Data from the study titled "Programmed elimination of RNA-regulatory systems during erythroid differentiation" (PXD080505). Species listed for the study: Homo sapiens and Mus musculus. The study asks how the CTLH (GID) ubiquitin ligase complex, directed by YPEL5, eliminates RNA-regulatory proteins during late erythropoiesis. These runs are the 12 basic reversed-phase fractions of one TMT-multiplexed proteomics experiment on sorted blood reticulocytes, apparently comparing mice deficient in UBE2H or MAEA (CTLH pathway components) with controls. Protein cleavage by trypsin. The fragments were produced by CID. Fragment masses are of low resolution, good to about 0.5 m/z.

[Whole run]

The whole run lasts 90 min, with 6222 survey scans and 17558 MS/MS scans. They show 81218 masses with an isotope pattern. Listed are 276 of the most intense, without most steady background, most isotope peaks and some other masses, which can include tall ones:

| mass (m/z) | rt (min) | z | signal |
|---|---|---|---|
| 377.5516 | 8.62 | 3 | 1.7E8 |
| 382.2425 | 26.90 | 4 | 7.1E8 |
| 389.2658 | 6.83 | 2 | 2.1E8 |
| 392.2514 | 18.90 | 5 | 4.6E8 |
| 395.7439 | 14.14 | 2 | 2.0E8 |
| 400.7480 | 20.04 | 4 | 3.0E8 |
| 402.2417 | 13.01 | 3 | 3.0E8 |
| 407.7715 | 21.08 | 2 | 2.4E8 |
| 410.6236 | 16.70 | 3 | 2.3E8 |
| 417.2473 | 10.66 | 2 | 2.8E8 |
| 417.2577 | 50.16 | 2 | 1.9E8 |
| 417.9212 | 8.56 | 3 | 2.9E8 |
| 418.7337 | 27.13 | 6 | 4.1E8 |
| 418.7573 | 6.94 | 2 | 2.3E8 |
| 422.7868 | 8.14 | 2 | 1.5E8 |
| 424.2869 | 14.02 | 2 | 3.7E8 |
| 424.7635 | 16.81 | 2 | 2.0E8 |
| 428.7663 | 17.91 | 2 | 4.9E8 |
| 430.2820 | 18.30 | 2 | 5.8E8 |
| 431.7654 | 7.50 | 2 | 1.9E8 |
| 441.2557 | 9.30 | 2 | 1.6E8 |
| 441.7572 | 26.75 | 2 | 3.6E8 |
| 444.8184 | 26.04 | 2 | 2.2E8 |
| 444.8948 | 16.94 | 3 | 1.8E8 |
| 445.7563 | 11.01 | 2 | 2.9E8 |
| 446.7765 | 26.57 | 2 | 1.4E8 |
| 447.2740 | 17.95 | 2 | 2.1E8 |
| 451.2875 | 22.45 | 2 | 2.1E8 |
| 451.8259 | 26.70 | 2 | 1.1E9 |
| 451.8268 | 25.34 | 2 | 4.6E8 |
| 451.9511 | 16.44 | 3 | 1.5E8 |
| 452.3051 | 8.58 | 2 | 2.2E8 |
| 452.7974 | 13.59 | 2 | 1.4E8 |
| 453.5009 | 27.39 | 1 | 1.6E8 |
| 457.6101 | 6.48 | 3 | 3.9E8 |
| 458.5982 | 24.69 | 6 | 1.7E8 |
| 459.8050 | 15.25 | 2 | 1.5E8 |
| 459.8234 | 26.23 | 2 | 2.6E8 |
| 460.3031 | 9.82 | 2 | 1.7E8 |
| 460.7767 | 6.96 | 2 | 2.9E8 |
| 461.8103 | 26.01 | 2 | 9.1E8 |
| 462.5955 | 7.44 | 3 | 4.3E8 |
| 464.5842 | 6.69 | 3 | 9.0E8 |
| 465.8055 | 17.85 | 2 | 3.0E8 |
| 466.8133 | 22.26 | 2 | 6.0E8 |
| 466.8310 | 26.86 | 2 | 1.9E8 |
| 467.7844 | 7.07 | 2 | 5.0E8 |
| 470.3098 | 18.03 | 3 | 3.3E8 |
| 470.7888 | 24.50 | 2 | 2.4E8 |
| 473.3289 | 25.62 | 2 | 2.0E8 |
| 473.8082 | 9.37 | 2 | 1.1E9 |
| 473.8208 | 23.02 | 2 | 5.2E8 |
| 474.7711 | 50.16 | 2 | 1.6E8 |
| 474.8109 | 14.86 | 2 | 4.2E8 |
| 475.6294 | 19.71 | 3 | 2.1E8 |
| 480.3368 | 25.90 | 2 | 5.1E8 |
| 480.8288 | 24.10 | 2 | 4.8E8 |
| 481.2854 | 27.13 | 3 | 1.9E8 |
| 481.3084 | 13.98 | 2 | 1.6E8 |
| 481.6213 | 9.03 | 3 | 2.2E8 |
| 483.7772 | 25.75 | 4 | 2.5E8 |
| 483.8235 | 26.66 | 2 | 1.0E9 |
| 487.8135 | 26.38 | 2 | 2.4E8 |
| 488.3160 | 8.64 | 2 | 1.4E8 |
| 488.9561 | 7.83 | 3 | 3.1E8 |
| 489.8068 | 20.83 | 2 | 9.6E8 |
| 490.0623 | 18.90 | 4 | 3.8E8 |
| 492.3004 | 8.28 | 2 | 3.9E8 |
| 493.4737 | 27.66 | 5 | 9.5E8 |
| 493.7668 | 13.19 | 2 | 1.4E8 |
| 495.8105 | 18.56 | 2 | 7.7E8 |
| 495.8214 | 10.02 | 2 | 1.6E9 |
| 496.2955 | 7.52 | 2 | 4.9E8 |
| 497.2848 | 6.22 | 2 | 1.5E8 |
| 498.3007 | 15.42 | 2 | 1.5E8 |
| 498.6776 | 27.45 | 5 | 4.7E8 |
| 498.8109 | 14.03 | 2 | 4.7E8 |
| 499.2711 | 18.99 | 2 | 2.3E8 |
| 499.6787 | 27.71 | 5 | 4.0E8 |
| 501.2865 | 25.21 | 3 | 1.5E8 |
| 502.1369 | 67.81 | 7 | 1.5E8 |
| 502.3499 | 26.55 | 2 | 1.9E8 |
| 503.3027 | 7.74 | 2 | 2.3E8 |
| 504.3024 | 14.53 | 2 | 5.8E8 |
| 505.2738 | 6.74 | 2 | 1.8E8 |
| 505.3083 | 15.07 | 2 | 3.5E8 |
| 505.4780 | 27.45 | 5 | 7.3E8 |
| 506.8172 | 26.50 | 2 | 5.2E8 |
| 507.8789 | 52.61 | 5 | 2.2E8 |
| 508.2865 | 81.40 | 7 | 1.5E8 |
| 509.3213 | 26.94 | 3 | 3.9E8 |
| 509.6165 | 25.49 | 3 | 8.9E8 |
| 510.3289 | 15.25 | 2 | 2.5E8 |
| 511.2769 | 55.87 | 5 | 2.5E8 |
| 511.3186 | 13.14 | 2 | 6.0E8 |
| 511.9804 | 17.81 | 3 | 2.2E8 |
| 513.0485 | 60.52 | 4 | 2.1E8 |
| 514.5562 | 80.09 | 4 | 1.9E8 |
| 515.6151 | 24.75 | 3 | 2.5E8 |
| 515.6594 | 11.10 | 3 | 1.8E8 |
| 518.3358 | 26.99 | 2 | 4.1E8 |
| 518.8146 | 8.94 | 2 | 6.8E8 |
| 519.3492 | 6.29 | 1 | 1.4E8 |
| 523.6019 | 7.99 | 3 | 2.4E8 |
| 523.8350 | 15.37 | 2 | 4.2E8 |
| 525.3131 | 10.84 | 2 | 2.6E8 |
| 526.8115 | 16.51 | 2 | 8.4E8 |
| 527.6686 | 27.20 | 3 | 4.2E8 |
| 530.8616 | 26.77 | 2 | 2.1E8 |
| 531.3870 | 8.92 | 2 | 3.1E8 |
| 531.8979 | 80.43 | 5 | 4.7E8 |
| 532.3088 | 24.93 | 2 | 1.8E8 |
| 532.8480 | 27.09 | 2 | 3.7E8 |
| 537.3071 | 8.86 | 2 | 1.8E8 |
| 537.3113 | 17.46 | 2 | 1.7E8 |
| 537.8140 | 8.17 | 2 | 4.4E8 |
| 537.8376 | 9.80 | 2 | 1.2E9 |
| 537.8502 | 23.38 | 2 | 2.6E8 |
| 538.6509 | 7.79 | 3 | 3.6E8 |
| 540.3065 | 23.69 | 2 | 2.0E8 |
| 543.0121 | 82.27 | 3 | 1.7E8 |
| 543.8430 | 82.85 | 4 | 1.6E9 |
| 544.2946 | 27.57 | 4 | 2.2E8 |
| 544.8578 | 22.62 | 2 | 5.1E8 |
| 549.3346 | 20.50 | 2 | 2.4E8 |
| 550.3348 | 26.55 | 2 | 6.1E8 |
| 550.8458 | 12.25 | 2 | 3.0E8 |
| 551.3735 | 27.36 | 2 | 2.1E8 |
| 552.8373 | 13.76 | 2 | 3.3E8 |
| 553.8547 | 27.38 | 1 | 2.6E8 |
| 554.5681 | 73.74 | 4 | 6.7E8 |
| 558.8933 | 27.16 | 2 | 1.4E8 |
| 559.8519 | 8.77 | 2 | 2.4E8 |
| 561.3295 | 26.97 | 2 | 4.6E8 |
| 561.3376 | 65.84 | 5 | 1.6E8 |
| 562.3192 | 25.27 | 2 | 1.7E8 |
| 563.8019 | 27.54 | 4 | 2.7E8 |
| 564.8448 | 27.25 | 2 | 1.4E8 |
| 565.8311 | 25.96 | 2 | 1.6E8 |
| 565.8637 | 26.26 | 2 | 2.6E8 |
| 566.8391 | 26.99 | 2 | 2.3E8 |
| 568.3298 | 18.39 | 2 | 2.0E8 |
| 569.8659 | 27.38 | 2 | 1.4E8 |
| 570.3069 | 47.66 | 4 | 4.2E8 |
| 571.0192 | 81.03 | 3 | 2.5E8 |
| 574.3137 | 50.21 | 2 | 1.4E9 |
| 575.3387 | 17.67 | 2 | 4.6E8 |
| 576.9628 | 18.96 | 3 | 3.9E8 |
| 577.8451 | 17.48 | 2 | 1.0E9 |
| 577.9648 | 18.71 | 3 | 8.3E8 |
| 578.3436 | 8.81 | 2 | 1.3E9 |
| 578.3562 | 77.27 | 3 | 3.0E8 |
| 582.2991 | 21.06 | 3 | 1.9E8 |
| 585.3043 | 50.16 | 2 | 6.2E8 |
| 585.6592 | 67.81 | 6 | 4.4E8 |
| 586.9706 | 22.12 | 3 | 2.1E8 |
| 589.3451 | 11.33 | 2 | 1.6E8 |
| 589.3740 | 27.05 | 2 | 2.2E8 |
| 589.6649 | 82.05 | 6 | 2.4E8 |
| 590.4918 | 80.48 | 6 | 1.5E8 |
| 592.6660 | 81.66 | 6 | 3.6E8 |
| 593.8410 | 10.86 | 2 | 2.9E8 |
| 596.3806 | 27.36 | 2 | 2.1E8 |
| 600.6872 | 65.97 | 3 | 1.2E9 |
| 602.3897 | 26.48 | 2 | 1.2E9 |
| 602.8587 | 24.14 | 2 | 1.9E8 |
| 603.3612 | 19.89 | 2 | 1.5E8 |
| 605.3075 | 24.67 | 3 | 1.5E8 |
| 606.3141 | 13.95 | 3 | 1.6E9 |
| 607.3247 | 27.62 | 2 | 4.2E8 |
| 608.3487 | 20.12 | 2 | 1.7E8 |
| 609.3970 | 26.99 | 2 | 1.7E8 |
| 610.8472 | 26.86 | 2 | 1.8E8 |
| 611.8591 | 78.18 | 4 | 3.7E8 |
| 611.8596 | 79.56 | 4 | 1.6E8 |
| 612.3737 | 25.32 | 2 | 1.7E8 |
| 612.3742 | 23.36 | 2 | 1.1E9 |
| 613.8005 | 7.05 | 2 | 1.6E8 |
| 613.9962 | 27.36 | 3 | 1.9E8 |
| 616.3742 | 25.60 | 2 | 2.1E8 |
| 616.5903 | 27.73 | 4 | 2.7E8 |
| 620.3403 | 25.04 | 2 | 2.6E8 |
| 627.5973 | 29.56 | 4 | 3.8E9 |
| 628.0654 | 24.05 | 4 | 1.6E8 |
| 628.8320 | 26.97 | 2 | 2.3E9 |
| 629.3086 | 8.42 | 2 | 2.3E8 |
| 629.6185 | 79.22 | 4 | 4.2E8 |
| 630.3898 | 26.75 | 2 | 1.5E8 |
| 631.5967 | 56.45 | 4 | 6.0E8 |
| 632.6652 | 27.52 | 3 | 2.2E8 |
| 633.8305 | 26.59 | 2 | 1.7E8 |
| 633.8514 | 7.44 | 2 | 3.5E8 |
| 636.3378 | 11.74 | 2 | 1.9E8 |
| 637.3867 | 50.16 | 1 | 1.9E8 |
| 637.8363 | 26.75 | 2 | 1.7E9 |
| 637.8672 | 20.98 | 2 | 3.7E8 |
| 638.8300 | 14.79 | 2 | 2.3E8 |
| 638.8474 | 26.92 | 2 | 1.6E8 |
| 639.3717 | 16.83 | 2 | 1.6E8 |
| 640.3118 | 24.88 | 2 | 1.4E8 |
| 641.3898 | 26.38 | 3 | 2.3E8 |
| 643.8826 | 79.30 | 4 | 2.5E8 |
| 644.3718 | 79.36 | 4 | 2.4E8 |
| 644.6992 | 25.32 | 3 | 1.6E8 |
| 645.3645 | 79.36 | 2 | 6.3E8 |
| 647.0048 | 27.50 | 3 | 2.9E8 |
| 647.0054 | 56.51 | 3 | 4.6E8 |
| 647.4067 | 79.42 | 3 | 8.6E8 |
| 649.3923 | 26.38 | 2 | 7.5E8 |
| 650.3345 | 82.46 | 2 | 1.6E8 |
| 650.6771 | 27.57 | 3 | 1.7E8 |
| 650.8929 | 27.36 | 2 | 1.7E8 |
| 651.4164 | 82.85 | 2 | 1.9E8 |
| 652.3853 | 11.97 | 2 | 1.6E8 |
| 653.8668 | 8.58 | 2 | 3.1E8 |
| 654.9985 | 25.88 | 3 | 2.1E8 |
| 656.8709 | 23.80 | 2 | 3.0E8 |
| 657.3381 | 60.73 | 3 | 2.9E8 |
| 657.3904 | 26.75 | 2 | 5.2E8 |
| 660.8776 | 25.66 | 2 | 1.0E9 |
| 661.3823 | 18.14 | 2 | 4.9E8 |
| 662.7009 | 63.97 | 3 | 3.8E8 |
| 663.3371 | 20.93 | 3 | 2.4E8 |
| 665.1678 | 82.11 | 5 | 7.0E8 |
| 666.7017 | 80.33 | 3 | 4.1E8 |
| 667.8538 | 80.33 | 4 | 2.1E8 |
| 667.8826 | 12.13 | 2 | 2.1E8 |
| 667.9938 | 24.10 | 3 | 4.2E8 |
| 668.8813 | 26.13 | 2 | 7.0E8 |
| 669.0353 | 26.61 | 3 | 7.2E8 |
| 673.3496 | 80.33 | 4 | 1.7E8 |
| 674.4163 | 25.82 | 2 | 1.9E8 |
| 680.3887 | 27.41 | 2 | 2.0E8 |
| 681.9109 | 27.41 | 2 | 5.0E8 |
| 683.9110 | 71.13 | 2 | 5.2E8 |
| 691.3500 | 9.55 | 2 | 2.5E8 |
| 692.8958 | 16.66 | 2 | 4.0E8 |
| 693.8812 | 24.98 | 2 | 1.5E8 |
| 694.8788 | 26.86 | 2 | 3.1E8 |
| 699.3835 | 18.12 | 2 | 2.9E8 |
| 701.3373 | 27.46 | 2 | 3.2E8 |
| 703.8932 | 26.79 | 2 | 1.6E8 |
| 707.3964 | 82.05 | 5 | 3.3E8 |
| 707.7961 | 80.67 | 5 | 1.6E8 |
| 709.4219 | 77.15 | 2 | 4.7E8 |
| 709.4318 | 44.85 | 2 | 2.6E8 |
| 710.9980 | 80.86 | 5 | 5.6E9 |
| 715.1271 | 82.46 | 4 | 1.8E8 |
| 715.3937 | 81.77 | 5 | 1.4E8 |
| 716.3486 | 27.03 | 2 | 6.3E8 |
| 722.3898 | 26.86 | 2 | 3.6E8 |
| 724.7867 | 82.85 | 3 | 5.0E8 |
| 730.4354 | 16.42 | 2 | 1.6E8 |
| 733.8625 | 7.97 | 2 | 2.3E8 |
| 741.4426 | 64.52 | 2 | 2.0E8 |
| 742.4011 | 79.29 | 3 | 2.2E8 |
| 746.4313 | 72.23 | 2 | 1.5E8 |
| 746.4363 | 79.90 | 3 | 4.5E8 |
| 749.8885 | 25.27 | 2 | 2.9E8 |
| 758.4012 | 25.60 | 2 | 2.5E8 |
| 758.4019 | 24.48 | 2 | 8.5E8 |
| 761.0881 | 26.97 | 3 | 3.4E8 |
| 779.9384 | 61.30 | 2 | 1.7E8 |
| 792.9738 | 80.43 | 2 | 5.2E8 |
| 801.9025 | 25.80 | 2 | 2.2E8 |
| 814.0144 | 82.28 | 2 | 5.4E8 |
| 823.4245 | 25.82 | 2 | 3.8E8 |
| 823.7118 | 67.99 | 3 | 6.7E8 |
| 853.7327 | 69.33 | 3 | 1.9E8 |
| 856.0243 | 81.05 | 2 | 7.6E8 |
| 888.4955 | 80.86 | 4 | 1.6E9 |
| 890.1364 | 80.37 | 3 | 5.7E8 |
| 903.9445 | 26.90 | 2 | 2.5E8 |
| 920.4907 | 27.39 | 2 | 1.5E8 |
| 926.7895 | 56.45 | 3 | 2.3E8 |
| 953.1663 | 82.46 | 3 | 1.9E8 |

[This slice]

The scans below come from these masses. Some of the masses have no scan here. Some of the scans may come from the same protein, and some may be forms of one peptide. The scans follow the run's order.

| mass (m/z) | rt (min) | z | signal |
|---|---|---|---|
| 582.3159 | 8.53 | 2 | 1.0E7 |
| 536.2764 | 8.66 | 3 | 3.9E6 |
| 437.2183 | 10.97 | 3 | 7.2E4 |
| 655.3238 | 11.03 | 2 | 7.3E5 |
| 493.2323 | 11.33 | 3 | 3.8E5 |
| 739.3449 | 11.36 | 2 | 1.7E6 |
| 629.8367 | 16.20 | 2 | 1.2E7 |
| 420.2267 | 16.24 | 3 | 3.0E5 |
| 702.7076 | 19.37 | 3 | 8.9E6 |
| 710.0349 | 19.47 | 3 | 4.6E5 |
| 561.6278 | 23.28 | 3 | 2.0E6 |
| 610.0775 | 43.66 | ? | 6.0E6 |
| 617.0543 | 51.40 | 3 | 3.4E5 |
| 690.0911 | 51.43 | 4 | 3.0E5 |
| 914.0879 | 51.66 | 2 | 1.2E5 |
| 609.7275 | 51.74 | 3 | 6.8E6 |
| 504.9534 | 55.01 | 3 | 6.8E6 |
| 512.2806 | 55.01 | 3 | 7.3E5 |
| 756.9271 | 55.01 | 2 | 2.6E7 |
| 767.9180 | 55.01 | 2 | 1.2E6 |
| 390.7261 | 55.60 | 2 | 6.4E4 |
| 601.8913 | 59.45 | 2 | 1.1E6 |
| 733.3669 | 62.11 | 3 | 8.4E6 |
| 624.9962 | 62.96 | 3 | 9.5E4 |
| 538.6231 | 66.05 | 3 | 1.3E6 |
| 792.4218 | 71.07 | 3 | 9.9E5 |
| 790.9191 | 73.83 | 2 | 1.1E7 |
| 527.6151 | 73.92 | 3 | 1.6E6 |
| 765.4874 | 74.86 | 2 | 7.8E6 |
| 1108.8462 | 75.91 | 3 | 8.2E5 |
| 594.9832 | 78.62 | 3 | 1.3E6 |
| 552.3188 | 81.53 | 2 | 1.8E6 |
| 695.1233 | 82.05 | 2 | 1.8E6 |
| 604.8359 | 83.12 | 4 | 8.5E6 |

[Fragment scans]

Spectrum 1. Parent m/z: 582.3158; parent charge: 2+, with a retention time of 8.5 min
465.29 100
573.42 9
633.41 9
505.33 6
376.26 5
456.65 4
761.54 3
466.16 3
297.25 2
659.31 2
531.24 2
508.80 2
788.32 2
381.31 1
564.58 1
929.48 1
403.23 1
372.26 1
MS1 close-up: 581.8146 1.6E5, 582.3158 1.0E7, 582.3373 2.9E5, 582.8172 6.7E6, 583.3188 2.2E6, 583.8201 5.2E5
Ion assignments: 376.26 = y1 +K[TMT6plex]; 505.33 = y2 +E; 633.41 = y3 +Q; 761.54 = y4 +Q; 465.29 = y6(2+) +PA; 403.23 = b4; 531.24 = b5 +Q; 659.31 = b6 +Q; 788.32 = b7 +E; 573.42 = precursor-H2O(2+)
Top hit: FSPAQQEK[TMT6plex], 0.99
Source protein: GTPase-activating protein and VPS9 domain-containing protein 1 (Gapvd1, Q6PAR5)

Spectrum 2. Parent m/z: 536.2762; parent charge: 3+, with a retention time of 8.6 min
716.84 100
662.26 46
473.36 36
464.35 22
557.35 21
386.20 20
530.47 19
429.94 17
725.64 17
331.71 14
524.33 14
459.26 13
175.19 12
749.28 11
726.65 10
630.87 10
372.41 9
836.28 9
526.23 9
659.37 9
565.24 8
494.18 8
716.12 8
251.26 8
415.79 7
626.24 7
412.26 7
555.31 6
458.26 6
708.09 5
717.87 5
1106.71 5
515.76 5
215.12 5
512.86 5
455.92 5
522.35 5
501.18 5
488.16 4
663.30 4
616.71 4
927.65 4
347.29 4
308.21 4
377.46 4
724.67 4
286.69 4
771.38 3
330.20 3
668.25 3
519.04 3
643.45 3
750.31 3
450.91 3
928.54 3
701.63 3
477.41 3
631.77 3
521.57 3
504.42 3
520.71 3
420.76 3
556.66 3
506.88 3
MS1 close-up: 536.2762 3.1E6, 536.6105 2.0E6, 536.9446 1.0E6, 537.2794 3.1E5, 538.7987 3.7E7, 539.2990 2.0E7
Ion assignments: 175.19 = y1 +R; 494.18 = y4 +FGD; 565.24 = y5 +A; 662.26 = y6 +P; 331.71 = y6(2+); 749.28 = y7 +S; 836.28 = y8 +S; 386.20 = b1 +[TMT6plex]-R; 501.18 = b2 +D; 286.69 = b3(2+) +A; 643.45 = b4 +A; 771.38 = b5 +Q; 429.94 = b6(2+) +S; 473.36 = b7(2+) +S; 557.35 = b9(2+) +PA; 630.87 = b10(2+) +F; 659.37 = b11(2+) +G; 716.84 = b12(2+) +D; 555.31 = b3-NH3; 464.35 = b7-H2O(2+); 530.47 = precursor-H2O(3+); 663.30 = y6 iso1; 750.31 = y7 iso1
Top hit: [TMT6plex]-RDAAQSSPAFGDR, 0.99
Source protein: Delta-aminolevulinic acid dehydratase (Alad, P10518)

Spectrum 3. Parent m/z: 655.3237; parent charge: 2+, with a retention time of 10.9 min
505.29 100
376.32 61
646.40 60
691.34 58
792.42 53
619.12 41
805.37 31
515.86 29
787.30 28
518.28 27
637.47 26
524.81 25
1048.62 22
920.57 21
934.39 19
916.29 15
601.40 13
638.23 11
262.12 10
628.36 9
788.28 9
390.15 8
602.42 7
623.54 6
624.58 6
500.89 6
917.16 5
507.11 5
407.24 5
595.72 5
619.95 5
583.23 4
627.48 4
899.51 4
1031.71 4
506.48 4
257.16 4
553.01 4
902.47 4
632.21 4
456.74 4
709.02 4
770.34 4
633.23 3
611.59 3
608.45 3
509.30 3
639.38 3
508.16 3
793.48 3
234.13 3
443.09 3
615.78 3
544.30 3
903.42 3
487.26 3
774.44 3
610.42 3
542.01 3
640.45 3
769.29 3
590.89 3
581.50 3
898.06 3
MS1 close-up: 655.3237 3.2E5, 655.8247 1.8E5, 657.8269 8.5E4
Ion assignments: 376.32 = y1 +K[TMT6plex]; 505.29 = y2 +E; 691.34 = y3 +W; 792.42 = y4 +T; 920.57 = y5 +Q; 1048.62 = y6 +Q; 524.81 = y6(2+); 262.12 = b2 +TC[Carbamidomethyl]; 390.15 = b3 +Q; 518.28 = b4 +Q; 619.12 = b5 +T; 805.37 = b6 +W; 934.39 = b7 +E; 487.26 = y2-H2O; 774.44 = y4-H2O; 902.47 = y5-H2O; 515.86 = y6-H2O(2+); 601.40 = b5-H2O; 787.30 = b6-H2O; 916.29 = b7-H2O; 234.13 = a2; 646.40 = precursor-H2O(2+); 506.48 = y2 iso1; 619.95 = b5 iso1; 793.48 = y4 iso1; 917.16 = b7-H2O iso1
Top hit: TC[Carbamidomethyl]QQTWEK[TMT6plex], 0.99
Source protein: V-type proton ATPase subunit C 1 (Atp6v1c1, Q9Z1G3)

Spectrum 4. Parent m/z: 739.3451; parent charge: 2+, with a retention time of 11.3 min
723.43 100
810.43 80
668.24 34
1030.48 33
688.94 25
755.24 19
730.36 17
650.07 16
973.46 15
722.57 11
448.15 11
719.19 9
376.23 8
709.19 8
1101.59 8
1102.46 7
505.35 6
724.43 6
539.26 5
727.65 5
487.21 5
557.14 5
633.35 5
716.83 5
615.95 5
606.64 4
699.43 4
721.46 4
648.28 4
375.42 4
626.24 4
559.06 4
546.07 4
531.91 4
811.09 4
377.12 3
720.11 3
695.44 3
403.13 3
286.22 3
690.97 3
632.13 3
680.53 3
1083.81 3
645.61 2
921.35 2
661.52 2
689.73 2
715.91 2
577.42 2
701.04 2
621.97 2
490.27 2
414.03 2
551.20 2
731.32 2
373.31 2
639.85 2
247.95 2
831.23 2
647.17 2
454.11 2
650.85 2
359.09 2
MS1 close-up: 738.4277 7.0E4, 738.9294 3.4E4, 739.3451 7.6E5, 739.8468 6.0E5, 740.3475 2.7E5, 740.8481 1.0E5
Ion assignments: 376.23 = y1 +K[TMT6plex]; 539.26 = y2 +Y; 626.24 = y3 +S; 723.43 = y4 +P; 810.43 = y5 +S; 973.46 = y6 +Y; 1030.48 = y7 +G; 1101.59 = y8 +A; 377.12 = b3 +SC[Carbamidomethyl]E; 448.15 = b4 +A; 668.24 = b6 +GY; 755.24 = b7 +S; 359.09 = b3-H2O; 650.07 = b6-H2O; 921.35 = b9-H2O; 730.36 = precursor-H2O(2+); 724.43 = y4 iso1
Top hit: SC[Carbamidomethyl]EAGYSPSYK[TMT6plex], 0.99
Source protein: Cathepsin B (Ctsb, P10605)

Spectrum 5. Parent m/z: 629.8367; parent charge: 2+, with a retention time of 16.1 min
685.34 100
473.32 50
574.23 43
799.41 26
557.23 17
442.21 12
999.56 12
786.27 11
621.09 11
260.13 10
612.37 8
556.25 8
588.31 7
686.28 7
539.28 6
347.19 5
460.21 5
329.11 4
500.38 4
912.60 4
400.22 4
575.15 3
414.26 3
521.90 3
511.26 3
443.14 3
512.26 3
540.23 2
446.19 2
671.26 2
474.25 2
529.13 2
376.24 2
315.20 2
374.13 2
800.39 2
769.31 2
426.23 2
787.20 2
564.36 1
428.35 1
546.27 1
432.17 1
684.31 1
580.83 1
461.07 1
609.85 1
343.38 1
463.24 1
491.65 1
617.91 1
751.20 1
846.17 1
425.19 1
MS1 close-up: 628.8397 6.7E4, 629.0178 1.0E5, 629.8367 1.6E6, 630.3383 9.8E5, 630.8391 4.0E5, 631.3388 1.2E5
Ion assignments: 376.24 = y1 +K[TMT6plex]; 473.32 = y2 +P; 588.31 = y3 +D; 685.34 = y4 +P; 799.41 = y5 +N; 400.22 = y5(2+); 912.60 = y6 +L; 999.56 = y7 +S; 500.38 = y7(2+); 260.13 = b2 +MQ; 347.19 = b3 +S; 460.21 = b4 +L; 574.23 = b5 +N; 671.26 = b6 +P; 786.27 = b7 +D; 329.11 = b3-H2O; 442.21 = b4-H2O; 556.25 = b5-H2O; 557.23 = b5-NH3; 621.09 = precursor-H2O(2+); 461.07 = b4 iso1; 474.25 = y2 iso1; 575.15 = b5 iso1; 686.28 = y4 iso1; 787.20 = b7 iso1; 800.39 = y5 iso1
Top hit: MQSLNPDPK[TMT6plex], 0.99
Source protein: Mitoferrin-1 (Slc25a37, Q920G8)

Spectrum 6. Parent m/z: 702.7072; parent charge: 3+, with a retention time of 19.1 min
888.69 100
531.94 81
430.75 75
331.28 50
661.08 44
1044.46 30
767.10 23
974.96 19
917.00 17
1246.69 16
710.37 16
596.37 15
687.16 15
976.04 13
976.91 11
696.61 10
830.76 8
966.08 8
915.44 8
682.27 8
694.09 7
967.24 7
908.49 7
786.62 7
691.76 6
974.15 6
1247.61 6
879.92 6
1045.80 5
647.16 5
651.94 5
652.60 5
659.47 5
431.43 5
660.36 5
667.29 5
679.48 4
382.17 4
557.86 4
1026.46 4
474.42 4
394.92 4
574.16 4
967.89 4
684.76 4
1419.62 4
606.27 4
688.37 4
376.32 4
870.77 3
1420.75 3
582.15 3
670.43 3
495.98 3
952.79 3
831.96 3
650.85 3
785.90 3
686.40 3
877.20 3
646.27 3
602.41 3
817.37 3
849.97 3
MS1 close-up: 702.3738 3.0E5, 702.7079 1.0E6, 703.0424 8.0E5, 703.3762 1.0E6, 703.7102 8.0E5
Ion assignments: 687.16 = y6; 786.62 = y7 +V; 915.44 = y8 +E; 1044.46 = y9 +E; 1246.69 = y11 +SD; 430.75 = b4(2+); 474.42 = b5(2+) +S; 531.94 = b6(2+) +D; 596.37 = b7(2+) +E; 661.08 = b8(2+) +E; 767.10 = b10(2+) +VI; 830.76 = b11(2+) +Q; 917.00 = b13(2+) +DG; 331.28 = y3 or b1; 888.69 = y14(2+) or b12(2+); 1247.61 = y11 iso1
Top hit: [TMT6plex]-TK[TMT6plex]GDSDEEVIQDGVR, 0.99
Source protein: Iron-sulfur cluster assembly 1 homolog, mitochondrial (Isca1, Q9D924)

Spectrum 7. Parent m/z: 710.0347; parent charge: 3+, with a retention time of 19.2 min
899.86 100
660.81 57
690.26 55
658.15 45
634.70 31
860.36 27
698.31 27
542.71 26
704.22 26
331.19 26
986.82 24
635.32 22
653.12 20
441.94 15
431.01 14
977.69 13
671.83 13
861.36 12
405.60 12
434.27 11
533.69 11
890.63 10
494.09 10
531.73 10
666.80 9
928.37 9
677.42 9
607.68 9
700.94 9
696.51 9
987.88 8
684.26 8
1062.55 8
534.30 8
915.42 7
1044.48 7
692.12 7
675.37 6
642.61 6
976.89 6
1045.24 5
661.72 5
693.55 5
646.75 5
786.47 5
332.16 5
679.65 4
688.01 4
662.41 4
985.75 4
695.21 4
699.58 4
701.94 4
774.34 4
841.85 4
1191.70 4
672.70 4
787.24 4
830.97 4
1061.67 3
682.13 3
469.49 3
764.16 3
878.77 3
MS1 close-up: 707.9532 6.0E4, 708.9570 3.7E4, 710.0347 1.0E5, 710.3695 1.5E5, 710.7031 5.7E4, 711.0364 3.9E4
Compared with scan 6, the neutral mass is about 21.98 Da heavier. Shared peaks include that scan's b4(2+), b6(2+) and y7. Shifted by that mass, divided by the ion's charge: that scan's b8(2+) to 671.83, b11(2+) to 841.85, b13(2+) to 928.37.
Ion assignments: 786.47 = y7; 469.49 = y8(2+) +E[Cation:Na]; 533.69 = y9(2+) +E; 634.70 = y11(2+) +SD; 860.36 = b4; 431.01 = b4(2+); 1062.55 = b6 +SD; 531.73 = b6(2+); 1191.70 = b7 +E; 671.83 = b8(2+) +E[Cation:Na]; 841.85 = b11(2+) +VIQ; 928.37 = b13(2+) +DG; 977.69 = b14(2+) +V; 1044.48 = b6-H2O; 331.19 = y3 or b1; 890.63 = b12-H2O(2+) or y14-H2O(2+); 899.86 = y14(2+) or b12(2+); 704.22 = precursor-H2O(3+); 861.36 = b4 iso1
Top hit: [TMT6plex]-TK[TMT6plex]GDSDEEVIQDGVR and a sodium ion in place of a proton (+21.982 Da), position not fixed by the fragments, 0.90
Source protein: Iron-sulfur cluster assembly 1 homolog, mitochondrial (Isca1, Q9D924)

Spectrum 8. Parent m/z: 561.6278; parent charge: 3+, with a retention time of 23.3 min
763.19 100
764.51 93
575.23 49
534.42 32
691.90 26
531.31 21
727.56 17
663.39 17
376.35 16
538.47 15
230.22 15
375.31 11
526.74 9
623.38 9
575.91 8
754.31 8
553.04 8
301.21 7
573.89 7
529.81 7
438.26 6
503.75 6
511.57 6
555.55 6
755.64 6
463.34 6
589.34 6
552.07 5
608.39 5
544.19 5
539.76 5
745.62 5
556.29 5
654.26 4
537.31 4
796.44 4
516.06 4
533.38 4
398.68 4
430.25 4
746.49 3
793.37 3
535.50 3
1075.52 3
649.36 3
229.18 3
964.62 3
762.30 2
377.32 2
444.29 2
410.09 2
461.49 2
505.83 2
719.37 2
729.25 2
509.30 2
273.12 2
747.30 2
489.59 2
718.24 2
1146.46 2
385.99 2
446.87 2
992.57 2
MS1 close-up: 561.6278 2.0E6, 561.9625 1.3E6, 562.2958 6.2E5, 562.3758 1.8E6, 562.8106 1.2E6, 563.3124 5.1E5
Ion assignments: nothing assigned
Top hit: none found

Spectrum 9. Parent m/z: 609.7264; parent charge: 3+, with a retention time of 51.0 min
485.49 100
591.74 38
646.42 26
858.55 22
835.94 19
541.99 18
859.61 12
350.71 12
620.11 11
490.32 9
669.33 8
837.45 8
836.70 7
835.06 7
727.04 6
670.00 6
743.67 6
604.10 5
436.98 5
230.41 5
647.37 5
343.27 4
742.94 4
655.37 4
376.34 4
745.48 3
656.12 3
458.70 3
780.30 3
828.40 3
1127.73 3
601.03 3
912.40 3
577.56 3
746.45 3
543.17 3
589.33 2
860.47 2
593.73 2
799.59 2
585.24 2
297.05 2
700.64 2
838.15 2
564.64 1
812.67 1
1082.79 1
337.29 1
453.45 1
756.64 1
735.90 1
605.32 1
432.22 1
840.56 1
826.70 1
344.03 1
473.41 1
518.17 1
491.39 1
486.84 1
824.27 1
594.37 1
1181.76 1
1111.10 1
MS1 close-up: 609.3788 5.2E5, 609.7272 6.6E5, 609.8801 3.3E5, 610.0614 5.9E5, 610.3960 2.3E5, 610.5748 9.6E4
Ion assignments: 376.34 = y1 +K[TMT6plex]; 490.32 = y2 +N; 589.33 = y3 +V; 646.42 = y4 +G; 745.48 = y5 +V; 858.55 = y6 +L; 1127.73 = y9 +PGD; 742.94 = y10(2+) +K[TMT6plex]; 343.27 = b1 +[TMT6plex]-L; 350.71 = b2(2+) +K[TMT6plex]; 485.49 = b5(2+) +PGD; 541.99 = b6(2+) +L; 1181.76 = b7 +V; 591.74 = b7(2+); 620.11 = b8(2+) +G; 669.33 = b9(2+) +V; 491.39 = y2 iso1; 647.37 = y4 iso1; 859.61 = y6 iso1
Top hit: [TMT6plex]-LK[TMT6plex]PGDLVGVNK[TMT6plex], 0.99
Source protein: 26S proteasome regulatory subunit 6A (Psmc3, O88685)

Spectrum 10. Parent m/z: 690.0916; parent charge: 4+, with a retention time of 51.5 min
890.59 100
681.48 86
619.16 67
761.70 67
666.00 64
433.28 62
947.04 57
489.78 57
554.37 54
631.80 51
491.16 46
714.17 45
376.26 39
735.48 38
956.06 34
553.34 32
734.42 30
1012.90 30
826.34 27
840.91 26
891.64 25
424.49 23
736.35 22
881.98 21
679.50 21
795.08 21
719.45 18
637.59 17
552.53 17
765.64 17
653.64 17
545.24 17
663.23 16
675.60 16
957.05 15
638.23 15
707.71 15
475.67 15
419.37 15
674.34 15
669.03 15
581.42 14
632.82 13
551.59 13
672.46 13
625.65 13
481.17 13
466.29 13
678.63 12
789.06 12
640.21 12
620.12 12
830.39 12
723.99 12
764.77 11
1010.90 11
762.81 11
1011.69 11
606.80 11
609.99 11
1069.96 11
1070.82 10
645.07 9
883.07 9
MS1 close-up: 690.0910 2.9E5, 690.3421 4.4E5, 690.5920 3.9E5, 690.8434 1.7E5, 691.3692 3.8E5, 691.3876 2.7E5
Ion assignments: nothing assigned
Top hit: unidentified

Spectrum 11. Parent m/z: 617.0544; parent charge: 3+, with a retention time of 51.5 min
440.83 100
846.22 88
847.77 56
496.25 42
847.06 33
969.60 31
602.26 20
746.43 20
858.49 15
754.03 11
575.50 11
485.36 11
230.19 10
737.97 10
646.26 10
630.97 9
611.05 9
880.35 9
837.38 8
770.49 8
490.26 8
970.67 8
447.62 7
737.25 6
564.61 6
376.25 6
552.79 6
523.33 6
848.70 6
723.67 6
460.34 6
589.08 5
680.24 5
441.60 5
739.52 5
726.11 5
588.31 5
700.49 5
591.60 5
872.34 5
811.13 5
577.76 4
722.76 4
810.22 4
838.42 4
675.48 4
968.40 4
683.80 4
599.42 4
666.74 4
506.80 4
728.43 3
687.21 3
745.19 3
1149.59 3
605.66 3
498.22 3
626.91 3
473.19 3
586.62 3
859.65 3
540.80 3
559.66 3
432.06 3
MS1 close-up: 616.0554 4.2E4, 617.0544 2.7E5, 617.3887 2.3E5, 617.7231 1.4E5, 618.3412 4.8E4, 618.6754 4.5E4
Ion assignments: nothing assigned
Top hit: no reliable match

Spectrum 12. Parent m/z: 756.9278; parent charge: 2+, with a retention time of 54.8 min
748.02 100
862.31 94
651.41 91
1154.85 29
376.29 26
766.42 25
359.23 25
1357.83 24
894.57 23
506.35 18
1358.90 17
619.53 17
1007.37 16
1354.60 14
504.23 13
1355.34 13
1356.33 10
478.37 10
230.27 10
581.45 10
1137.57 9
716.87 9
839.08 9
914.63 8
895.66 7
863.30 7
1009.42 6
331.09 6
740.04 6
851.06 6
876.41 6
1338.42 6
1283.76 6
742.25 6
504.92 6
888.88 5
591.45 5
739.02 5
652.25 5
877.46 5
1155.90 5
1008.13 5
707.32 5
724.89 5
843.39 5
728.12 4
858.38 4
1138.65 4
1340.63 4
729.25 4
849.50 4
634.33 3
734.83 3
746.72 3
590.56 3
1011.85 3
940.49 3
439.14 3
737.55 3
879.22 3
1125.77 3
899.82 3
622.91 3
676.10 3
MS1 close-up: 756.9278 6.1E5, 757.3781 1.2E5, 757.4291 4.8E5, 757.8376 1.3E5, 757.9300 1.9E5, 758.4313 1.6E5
Ion assignments: 376.29 = y1 +K[TMT6plex]; 504.23 = y2 +Q; 651.41 = y3 +F; 766.42 = y4 +D; 894.57 = y5 +Q; 1007.37 = y6 +I; 1154.85 = y7 +F; 359.23 = b1 +[TMT6plex]-E; 506.35 = b2 +F; 619.53 = b3 +I; 862.31 = b5 +QD; 1009.42 = b6 +F; 1137.57 = b7 +Q; 634.33 = y3-NH3; 876.41 = y5-H2O; 331.09 = a1; 478.37 = a2; 591.45 = a3; 748.02 = precursor-H2O(2+); 652.25 = y3 iso1; 863.30 = b5 iso1; 895.66 = y5 iso1; 1138.65 = b7 iso1; 1155.90 = y7 iso1
Top hit: [TMT6plex]-EFIQDFQK[TMT6plex], 0.99
Source protein: GTPase-activating protein and VPS9 domain-containing protein 1 (Gapvd1, Q6PAR5)

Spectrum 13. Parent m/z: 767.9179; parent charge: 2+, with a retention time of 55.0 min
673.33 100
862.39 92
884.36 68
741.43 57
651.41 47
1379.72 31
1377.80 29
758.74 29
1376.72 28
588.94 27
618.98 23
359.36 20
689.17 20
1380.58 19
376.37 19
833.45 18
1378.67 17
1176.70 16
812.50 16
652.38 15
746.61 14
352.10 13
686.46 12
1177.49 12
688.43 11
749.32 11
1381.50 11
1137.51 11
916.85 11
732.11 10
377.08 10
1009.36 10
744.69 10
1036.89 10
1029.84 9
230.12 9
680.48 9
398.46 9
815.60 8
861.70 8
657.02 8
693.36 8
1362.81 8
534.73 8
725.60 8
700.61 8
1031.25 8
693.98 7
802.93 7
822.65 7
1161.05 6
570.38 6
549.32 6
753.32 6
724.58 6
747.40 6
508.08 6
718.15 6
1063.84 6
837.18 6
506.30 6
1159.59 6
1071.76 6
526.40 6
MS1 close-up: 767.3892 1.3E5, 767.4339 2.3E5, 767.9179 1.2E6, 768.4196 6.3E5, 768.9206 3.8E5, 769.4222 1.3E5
Against scan 12, this peptide measures about 21.98 Da heavier. The peaks in common include that scan's b2, y1 and y3. Shifted by that mass: scan 12's b5 to 884.36, y7 to 1176.70.
Ion assignments: 376.37 = y1 +K[TMT6plex]; 651.41 = y3 +FQ; 1176.70 = y7; 588.94 = y7(2+); 506.30 = b2 +[TMT6plex]-EF; 884.36 = b5 +IQD[Cation:Na]; 359.36 = b1 or y1-NH3; 652.38 = y3 iso1
Top hit: [TMT6plex]-EFIQDFQK[TMT6plex] with a sodium ion in place of a proton (+21.982 Da) (unlocalised), 0.90
Source protein: GTPase-activating protein and VPS9 domain-containing protein 1 (Gapvd1, Q6PAR5)

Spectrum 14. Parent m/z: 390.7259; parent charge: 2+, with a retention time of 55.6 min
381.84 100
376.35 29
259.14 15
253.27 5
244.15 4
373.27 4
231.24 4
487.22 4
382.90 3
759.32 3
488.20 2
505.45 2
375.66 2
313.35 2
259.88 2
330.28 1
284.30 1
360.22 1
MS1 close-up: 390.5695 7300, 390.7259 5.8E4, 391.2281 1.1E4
Ion assignments: nothing assigned
Top hit: no confident match

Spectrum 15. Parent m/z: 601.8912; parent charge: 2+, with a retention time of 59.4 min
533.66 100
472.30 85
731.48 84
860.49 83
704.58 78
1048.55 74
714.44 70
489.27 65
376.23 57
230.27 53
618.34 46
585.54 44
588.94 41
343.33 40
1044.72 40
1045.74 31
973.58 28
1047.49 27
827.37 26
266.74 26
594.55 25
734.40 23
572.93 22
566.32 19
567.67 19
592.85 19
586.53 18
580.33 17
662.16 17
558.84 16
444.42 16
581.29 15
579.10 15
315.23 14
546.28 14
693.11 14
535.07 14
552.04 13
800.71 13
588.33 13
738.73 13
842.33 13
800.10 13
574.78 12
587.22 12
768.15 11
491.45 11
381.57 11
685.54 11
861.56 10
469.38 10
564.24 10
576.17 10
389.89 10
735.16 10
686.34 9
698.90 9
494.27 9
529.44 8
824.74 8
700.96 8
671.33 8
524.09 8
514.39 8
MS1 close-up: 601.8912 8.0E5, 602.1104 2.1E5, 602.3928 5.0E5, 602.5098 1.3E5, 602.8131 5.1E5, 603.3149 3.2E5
Ion assignments: nothing assigned
Top hit: no confident match

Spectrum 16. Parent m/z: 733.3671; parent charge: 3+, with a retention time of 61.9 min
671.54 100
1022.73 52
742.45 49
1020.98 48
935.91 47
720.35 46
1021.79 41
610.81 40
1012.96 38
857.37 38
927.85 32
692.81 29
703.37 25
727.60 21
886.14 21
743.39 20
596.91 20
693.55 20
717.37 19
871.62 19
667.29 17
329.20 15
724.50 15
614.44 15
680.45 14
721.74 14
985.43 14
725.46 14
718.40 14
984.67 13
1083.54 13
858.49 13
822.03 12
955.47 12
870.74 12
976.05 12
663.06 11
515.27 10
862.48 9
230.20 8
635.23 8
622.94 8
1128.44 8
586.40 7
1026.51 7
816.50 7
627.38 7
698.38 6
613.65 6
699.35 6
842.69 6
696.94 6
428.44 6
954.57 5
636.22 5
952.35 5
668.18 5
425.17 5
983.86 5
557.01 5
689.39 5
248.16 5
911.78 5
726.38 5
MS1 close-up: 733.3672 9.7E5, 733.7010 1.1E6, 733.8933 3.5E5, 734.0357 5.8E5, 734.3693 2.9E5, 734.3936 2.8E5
Ion assignments: 614.44 = y6; 742.45 = y7 +Q; 857.37 = y8 +D; 635.23 = y11(2+) +C[Carbamidomethyl]ND[Cation:Na]; 886.14 = y16(2+); 935.91 = y17(2+) +V; 329.20 = b1 +[TMT6plex]-V; 515.27 = b3 +VS; 586.40 = b4 +A; 717.37 = b5 +M; 816.50 = b6 +V; 671.54 = b10(2+); 870.74 = b14(2+); 927.85 = b15(2+) +L; 983.86 = b16(2+) +L; 1012.96 = b17(2+) +G; 724.50 = y7-H2O; 689.39 = a5; 727.60 = precursor-H2O(3+); 743.39 = y7 iso1; 858.49 = y8 iso1
Top hit: [TMT6plex]-VVSAMVNC[Carbamidomethyl]NDDQGVLLGR with a sodium ion in place of a proton (+21.982 Da) (unlocalised), 0.90
Source protein: Protein-glutamine gamma-glutamyltransferase 2 (Tgm2, P21981)

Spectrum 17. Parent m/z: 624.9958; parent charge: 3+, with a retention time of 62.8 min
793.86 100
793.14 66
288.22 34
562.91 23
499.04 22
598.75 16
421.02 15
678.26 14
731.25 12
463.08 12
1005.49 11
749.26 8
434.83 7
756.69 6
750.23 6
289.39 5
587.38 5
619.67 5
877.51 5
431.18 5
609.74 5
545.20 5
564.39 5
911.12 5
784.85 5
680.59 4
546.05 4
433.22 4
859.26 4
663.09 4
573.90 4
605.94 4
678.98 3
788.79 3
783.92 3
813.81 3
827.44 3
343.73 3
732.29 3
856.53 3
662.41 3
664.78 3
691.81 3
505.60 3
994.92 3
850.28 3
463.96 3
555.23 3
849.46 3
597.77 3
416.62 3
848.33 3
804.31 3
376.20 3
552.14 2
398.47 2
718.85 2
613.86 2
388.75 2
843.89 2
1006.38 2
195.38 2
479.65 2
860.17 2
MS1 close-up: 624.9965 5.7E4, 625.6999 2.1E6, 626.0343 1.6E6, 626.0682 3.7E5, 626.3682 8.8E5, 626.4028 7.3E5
Ion assignments: 288.22 = y2 +LR; 678.26 = y6; 749.26 = y7 +A; 877.51 = y8 +Q; 1005.49 = y10 +GA; 664.78 = y12(2+) +WH; 545.20 = b3 +[TMT6plex]-AML; 731.25 = b4 +W; 463.08 = b6(2+) +HG; 499.04 = b7(2+) +A; 598.75 = b9(2+) +QA; 793.86 = b13(2+); 562.91 = b8(2+) or y11-H2O(2+); 732.29 = b4 iso1; 1006.38 = y10 iso1
Top hit: [TMT6plex]-AMLWHGAQAGAFDLR, 0.99
Source protein: Delta-aminolevulinic acid dehydratase (Alad, P10518)

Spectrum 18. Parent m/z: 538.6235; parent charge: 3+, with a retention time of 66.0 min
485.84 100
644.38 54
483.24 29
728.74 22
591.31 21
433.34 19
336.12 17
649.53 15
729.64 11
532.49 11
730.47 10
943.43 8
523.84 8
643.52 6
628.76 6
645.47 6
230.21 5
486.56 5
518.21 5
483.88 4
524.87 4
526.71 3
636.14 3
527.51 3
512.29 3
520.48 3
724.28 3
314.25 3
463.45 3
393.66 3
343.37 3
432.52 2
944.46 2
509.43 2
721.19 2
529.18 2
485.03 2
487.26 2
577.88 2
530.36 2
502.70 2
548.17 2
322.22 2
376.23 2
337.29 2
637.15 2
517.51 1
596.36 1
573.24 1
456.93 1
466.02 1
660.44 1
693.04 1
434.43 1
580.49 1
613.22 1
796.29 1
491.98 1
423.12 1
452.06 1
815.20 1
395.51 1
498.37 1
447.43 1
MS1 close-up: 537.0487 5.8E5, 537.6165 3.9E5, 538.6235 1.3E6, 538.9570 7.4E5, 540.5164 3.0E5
Ion assignments: 433.34 = y2 +GK[TMT6plex]; 649.53 = y4 +TD; 393.66 = y5(2+) +D[Cation:Na]; 485.84 = y7(2+) +LA; 343.37 = b1 +[TMT6plex]-I; 644.38 = b3 +WD; 483.24 = b6(2+) +LAD[Cation:Na]; 591.31 = b8(2+) +TD; 434.43 = y2 iso1; 645.47 = b3 iso1
Top hit: [TMT6plex]-IWDLADTDGK[TMT6plex] with a sodium ion in place of a proton (+21.982 Da) (unlocalised), 0.90
Source protein: Epidermal growth factor receptor substrate 15 (Eps15, P42567)

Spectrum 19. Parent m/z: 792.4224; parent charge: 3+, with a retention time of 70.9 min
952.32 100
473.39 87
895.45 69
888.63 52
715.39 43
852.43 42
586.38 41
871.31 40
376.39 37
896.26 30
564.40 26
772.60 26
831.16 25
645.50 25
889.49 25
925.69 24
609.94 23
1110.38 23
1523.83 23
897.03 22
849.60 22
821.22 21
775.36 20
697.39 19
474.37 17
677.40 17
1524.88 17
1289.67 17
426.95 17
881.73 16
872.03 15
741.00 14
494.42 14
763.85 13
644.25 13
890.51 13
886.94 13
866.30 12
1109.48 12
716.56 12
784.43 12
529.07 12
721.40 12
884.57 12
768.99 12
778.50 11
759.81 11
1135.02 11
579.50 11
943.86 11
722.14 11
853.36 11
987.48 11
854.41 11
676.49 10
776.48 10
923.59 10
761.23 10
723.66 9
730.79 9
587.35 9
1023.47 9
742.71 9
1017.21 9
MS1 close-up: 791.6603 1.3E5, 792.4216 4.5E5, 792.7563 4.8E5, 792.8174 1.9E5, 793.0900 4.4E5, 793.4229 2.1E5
Ion assignments: 376.39 = y1 +K[TMT6plex]; 473.39 = y2 +P; 586.38 = y3 +L; 715.39 = y4 +E; 852.43 = y5 +H; 426.95 = y5(2+); 923.59 = y6 +A; 579.50 = y8(2+) +AY; 1017.21 = y16(2+); 644.25 = b4; 775.36 = b5 +M; 888.63 = b6 +I; 987.48 = b7 +V; 609.94 = b9(2+) +C[Carbamidomethyl]A; 1289.67 = b10 +A; 645.50 = b10(2+); 1523.83 = b12 +YA; 831.16 = b13(2+) +H; 895.45 = b14(2+) +E; 697.39 = y4-H2O; 952.32 = b15(2+) or y15(2+); 474.37 = y2 iso1; 587.35 = y3 iso1; 716.56 = y4 iso1; 776.48 = b5 iso1; 853.36 = y5 iso1; 889.49 = b6 iso1; 1524.88 = b12 iso1
Top hit: [TMT6plex]-IEGDMIVC[Carbamidomethyl]AAYAHELPK[TMT6plex], 0.99
Source protein: Large ribosomal subunit protein uL18 (Rpl5, P47962)

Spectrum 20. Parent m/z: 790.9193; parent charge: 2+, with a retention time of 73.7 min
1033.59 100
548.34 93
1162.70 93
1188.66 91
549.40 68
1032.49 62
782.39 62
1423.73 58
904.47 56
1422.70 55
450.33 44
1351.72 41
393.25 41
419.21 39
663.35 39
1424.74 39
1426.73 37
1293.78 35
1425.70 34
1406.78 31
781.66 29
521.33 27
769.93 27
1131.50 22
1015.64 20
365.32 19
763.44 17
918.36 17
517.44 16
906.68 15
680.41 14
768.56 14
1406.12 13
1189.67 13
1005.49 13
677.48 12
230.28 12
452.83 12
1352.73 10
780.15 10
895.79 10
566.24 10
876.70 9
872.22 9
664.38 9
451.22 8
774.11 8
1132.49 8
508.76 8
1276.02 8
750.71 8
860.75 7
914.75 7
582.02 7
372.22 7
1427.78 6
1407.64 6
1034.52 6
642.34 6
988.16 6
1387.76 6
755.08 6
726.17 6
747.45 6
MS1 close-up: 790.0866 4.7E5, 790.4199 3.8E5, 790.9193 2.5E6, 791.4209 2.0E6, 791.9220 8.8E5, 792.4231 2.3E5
Ion assignments: 419.21 = y3 +MLR; 548.34 = y4 +E; 677.48 = y5 +E; 1032.49 = y8 +NQL; 1131.50 = y9 +V; 1188.66 = y10 +G; 393.25 = b1 +[TMT6plex]-Y; 450.33 = b2 +G; 663.35 = b4 +VN; 904.47 = b6 +QL; 1033.59 = b7 +E; 1162.70 = b8 +E; 1293.78 = b9 +M; 1406.78 = b10 +L; 1015.64 = b7-H2O; 365.32 = a1; 521.33 = a3; 763.44 = a5; 782.39 = precursor-H2O(2+); 451.22 = b2 iso1; 664.38 = b4 iso1; 1034.52 = b7 iso1; 1132.49 = y9 iso1; 1189.67 = y10 iso1; 1407.64 = b10 iso1
Top hit: [TMT6plex]-YGVNQLEEMLR, 0.99
Source protein: Delta-aminolevulinic acid dehydratase (Alad, P10518)

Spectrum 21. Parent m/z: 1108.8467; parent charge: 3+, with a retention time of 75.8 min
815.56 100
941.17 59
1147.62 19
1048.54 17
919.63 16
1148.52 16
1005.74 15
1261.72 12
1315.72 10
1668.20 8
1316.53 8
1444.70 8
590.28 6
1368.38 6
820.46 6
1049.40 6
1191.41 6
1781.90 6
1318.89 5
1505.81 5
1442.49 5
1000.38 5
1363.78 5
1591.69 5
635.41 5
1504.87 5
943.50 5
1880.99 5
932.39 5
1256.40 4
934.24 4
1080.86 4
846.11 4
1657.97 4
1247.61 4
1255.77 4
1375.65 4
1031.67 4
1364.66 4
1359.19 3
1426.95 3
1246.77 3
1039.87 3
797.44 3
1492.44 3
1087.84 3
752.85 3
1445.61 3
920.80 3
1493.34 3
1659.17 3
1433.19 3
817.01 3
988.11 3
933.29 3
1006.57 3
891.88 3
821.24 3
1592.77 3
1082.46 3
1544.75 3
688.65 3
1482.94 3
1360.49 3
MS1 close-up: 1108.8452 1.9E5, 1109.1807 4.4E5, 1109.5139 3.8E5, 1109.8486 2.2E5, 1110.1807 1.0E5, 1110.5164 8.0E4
Ion assignments: 590.28 = y4; 815.56 = y7 +PGA; 943.50 = y8 +Q; 1000.38 = y9 +G; 1315.72 = y12 +SID; 1444.70 = y13 +E; 1657.97 = y15 +NV; 635.41 = b3 +[TMT6plex]-IYE; 820.46 = b5 +GQ; 919.63 = b6 +V; 1048.54 = b7 +E; 1147.62 = b8 +V; 1261.72 = b9 +N; 1318.89 = b10 +G; 1375.65 = b11 +G; 1504.87 = b12 +E; 1668.20 = b13 +Y; 1781.90 = b14 +N; 1880.99 = b15 +V; 941.17 = b15(2+); 1005.74 = b16(2+) +E; 1255.77 = b21(2+); 1368.38 = b24(2+) +PGA; 1492.44 = b26(2+) +FT; 797.44 = y7-H2O; 1031.67 = b7-NH3; 920.80 = b6 iso1; 1049.40 = b7 iso1; 1148.52 = b8 iso1; 1316.53 = y12 iso1; 1445.61 = y13 iso1; 1505.81 = b12 iso1
Top hit: [TMT6plex]-IYEGQVEVNGGEYNVESIDGQPGAFTC[Carbamidomethyl]Y, 0.99
Source protein: Large ribosomal subunit protein uL18 (Rpl5, P47962)

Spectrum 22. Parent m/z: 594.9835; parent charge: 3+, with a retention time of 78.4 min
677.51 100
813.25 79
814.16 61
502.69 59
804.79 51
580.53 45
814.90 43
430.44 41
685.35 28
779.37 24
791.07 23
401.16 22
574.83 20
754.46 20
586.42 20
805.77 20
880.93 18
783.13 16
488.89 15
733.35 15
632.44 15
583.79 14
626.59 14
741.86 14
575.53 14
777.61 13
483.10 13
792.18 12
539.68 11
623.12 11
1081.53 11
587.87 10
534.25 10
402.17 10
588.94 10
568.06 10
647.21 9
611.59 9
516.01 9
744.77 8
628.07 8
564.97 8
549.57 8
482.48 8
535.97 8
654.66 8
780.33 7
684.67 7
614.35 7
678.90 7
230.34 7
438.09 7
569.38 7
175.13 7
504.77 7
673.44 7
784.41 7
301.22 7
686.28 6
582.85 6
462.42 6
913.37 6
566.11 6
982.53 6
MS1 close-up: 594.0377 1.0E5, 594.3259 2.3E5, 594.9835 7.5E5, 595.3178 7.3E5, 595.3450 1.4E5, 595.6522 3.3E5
Ion assignments: 175.13 = y1 +R; 462.42 = y3 +WT; 575.53 = y4 +I; 632.44 = y5 +G; 779.37 = y6 +F; 628.07 = y11(2+); 677.51 = y12(2+) +V; 741.86 = y13(2+) +E; 301.22 = b1 +[TMT6plex]-A; 430.44 = b2 +E; 586.42 = b4 +VG; 685.35 = b5 +V; 502.69 = b8(2+) +PAE[Cation:Na]; 804.79 = b13(2+); 614.35 = y5-H2O; 754.46 = b12(2+) or a6; 686.28 = b5 iso1; 780.33 = y6 iso1
Top hit: [TMT6plex]-AEVGVPAEFGIWTR with a sodium ion in place of a proton (+21.982 Da); the site is not settled, 0.90
Source protein: Filamin-A (Flna, Q8BTM8)

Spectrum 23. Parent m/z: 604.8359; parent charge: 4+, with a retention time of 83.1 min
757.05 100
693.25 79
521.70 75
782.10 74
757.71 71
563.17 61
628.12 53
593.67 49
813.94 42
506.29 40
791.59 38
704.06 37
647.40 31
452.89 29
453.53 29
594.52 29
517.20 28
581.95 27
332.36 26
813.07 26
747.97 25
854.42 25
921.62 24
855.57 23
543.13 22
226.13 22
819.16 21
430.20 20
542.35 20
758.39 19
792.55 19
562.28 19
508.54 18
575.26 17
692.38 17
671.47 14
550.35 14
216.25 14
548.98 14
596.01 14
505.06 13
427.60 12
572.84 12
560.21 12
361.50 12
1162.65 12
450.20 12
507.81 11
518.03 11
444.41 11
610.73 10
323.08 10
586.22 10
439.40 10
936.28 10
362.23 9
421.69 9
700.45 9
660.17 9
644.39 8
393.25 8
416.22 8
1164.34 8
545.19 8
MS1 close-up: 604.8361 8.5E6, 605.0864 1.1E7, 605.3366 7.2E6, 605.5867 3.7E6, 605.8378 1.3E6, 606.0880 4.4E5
Relative to scan 20, this peptide measures about 835.49 Da heavier. Shared peaks include that scan's b1, b2 and b8.
Ion assignments: 416.22 = y4; 545.19 = y5 +E; 644.39 = y6 +V; 854.42 = y8 +PL; 506.29 = y9(2+) +R; 562.28 = y10(2+) +L; 628.12 = y11(2+) +M; 692.38 = y12(2+) +E; 757.05 = y13(2+) +E; 813.94 = y14(2+) +L; 393.25 = b1 +[TMT6plex]-Y; 450.20 = b2 +G; 791.59 = b5 +VNQ; 1162.65 = b8 +LEE; 647.40 = b9(2+) +M; 704.06 = b10(2+) +L; 782.10 = b11(2+) +R; 792.55 = b5 iso1
Top hit: [TMT6plex]-YGVNQLEEMLRPLVEAGLR, 0.99
Source protein: Delta-aminolevulinic acid dehydratase (Alad, P10518)

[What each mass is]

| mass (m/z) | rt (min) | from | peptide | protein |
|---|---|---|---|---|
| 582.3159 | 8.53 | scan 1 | FSPAQQEK[TMT6plex] | Gapvd1 |
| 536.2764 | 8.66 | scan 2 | [TMT6plex]-RDAAQSSPAFGDR | Alad |
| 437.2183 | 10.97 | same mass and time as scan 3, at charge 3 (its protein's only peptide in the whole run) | TC[Carbamidomethyl]QQTWEK[TMT6plex] | Atp6v1c1 (rests on one peptide) |
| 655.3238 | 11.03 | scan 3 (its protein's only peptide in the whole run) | TC[Carbamidomethyl]QQTWEK[TMT6plex] | Atp6v1c1 (rests on one peptide) |
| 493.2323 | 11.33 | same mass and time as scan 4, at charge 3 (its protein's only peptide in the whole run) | SC[Carbamidomethyl]EAGYSPSYK[TMT6plex] | Ctsb (rests on one peptide) |
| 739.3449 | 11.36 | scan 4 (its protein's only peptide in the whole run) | SC[Carbamidomethyl]EAGYSPSYK[TMT6plex] | Ctsb (rests on one peptide) |
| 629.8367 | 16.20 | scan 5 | MQSLNPDPK[TMT6plex] | Slc25a37 |
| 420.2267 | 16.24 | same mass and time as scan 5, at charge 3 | MQSLNPDPK[TMT6plex] | Slc25a37 |
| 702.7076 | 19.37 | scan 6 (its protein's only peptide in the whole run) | [TMT6plex]-TK[TMT6plex]GDSDEEVIQDGVR | Isca1 (rests on one peptide) |
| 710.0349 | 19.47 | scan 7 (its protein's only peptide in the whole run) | [TMT6plex]-TK[TMT6plex]GDSDEEVIQDGVR with a sodium ion in place of a proton (+21.982 Da); the site is not settled | Isca1 (rests on one peptide) |
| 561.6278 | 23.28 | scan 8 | unknown | - |
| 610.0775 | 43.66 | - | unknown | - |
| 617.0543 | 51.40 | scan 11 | unknown | - |
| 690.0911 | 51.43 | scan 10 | unknown | - |
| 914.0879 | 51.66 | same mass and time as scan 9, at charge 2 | [TMT6plex]-LK[TMT6plex]PGDLVGVNK[TMT6plex] | Psmc3 |
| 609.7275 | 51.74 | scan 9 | [TMT6plex]-LK[TMT6plex]PGDLVGVNK[TMT6plex] | Psmc3 |
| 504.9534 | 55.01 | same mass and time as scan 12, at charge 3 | [TMT6plex]-EFIQDFQK[TMT6plex] | Gapvd1 |
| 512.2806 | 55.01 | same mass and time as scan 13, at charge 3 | [TMT6plex]-EFIQDFQK[TMT6plex] plus a sodium ion in place of a proton (+21.982 Da), site not determined | Gapvd1 |
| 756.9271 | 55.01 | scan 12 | [TMT6plex]-EFIQDFQK[TMT6plex] | Gapvd1 |
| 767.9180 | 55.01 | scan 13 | [TMT6plex]-EFIQDFQK[TMT6plex] and a sodium ion in place of a proton (+21.982 Da), position not fixed by the fragments | Gapvd1 |
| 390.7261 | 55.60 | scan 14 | unknown | - |
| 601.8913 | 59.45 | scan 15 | unknown | - |
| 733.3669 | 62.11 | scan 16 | [TMT6plex]-VVSAMVNC[Carbamidomethyl]NDDQGVLLGR plus a sodium ion in place of a proton (+21.982 Da), site not determined | Tgm2 |
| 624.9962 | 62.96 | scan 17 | [TMT6plex]-AMLWHGAQAGAFDLR | Alad |
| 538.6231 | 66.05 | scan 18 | [TMT6plex]-IWDLADTDGK[TMT6plex] plus a sodium ion in place of a proton (+21.982 Da), site not determined | Eps15 |
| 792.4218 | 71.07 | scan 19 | [TMT6plex]-IEGDMIVC[Carbamidomethyl]AAYAHELPK[TMT6plex] | Rpl5 |
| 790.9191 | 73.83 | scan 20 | [TMT6plex]-YGVNQLEEMLR | Alad |
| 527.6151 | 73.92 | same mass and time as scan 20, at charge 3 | [TMT6plex]-YGVNQLEEMLR | Alad |
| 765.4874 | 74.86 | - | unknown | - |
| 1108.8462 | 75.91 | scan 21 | [TMT6plex]-IYEGQVEVNGGEYNVESIDGQPGAFTC[Carbamidomethyl]Y | Rpl5 |
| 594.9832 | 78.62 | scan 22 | [TMT6plex]-AEVGVPAEFGIWTR with a sodium ion in place of a proton (+21.982 Da); the site is not settled | Flna |
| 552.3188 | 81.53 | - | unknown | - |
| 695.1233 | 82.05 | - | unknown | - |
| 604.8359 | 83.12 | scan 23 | [TMT6plex]-YGVNQLEEMLRPLVEAGLR | Alad |

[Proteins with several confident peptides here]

- Scans 1, 12 and 13: 2 peptides of GTPase-activating protein and VPS9 domain-containing protein 1 (Gapvd1, Q6PAR5). These scans cover residues 226-233 and 1247-1254 of its 1458 residues.
- Scans 2, 17, 20 and 23: 4 peptides of Delta-aminolevulinic acid dehydratase (Alad, P10518). These scans cover residues 56-74, 209-221 and 283-297 of its 330 residues.
- Scans 19 and 21: 2 peptides of Large ribosomal subunit protein uL18 (Rpl5, P47962). These scans cover residues 69-85 and 118-145 of its 297 residues.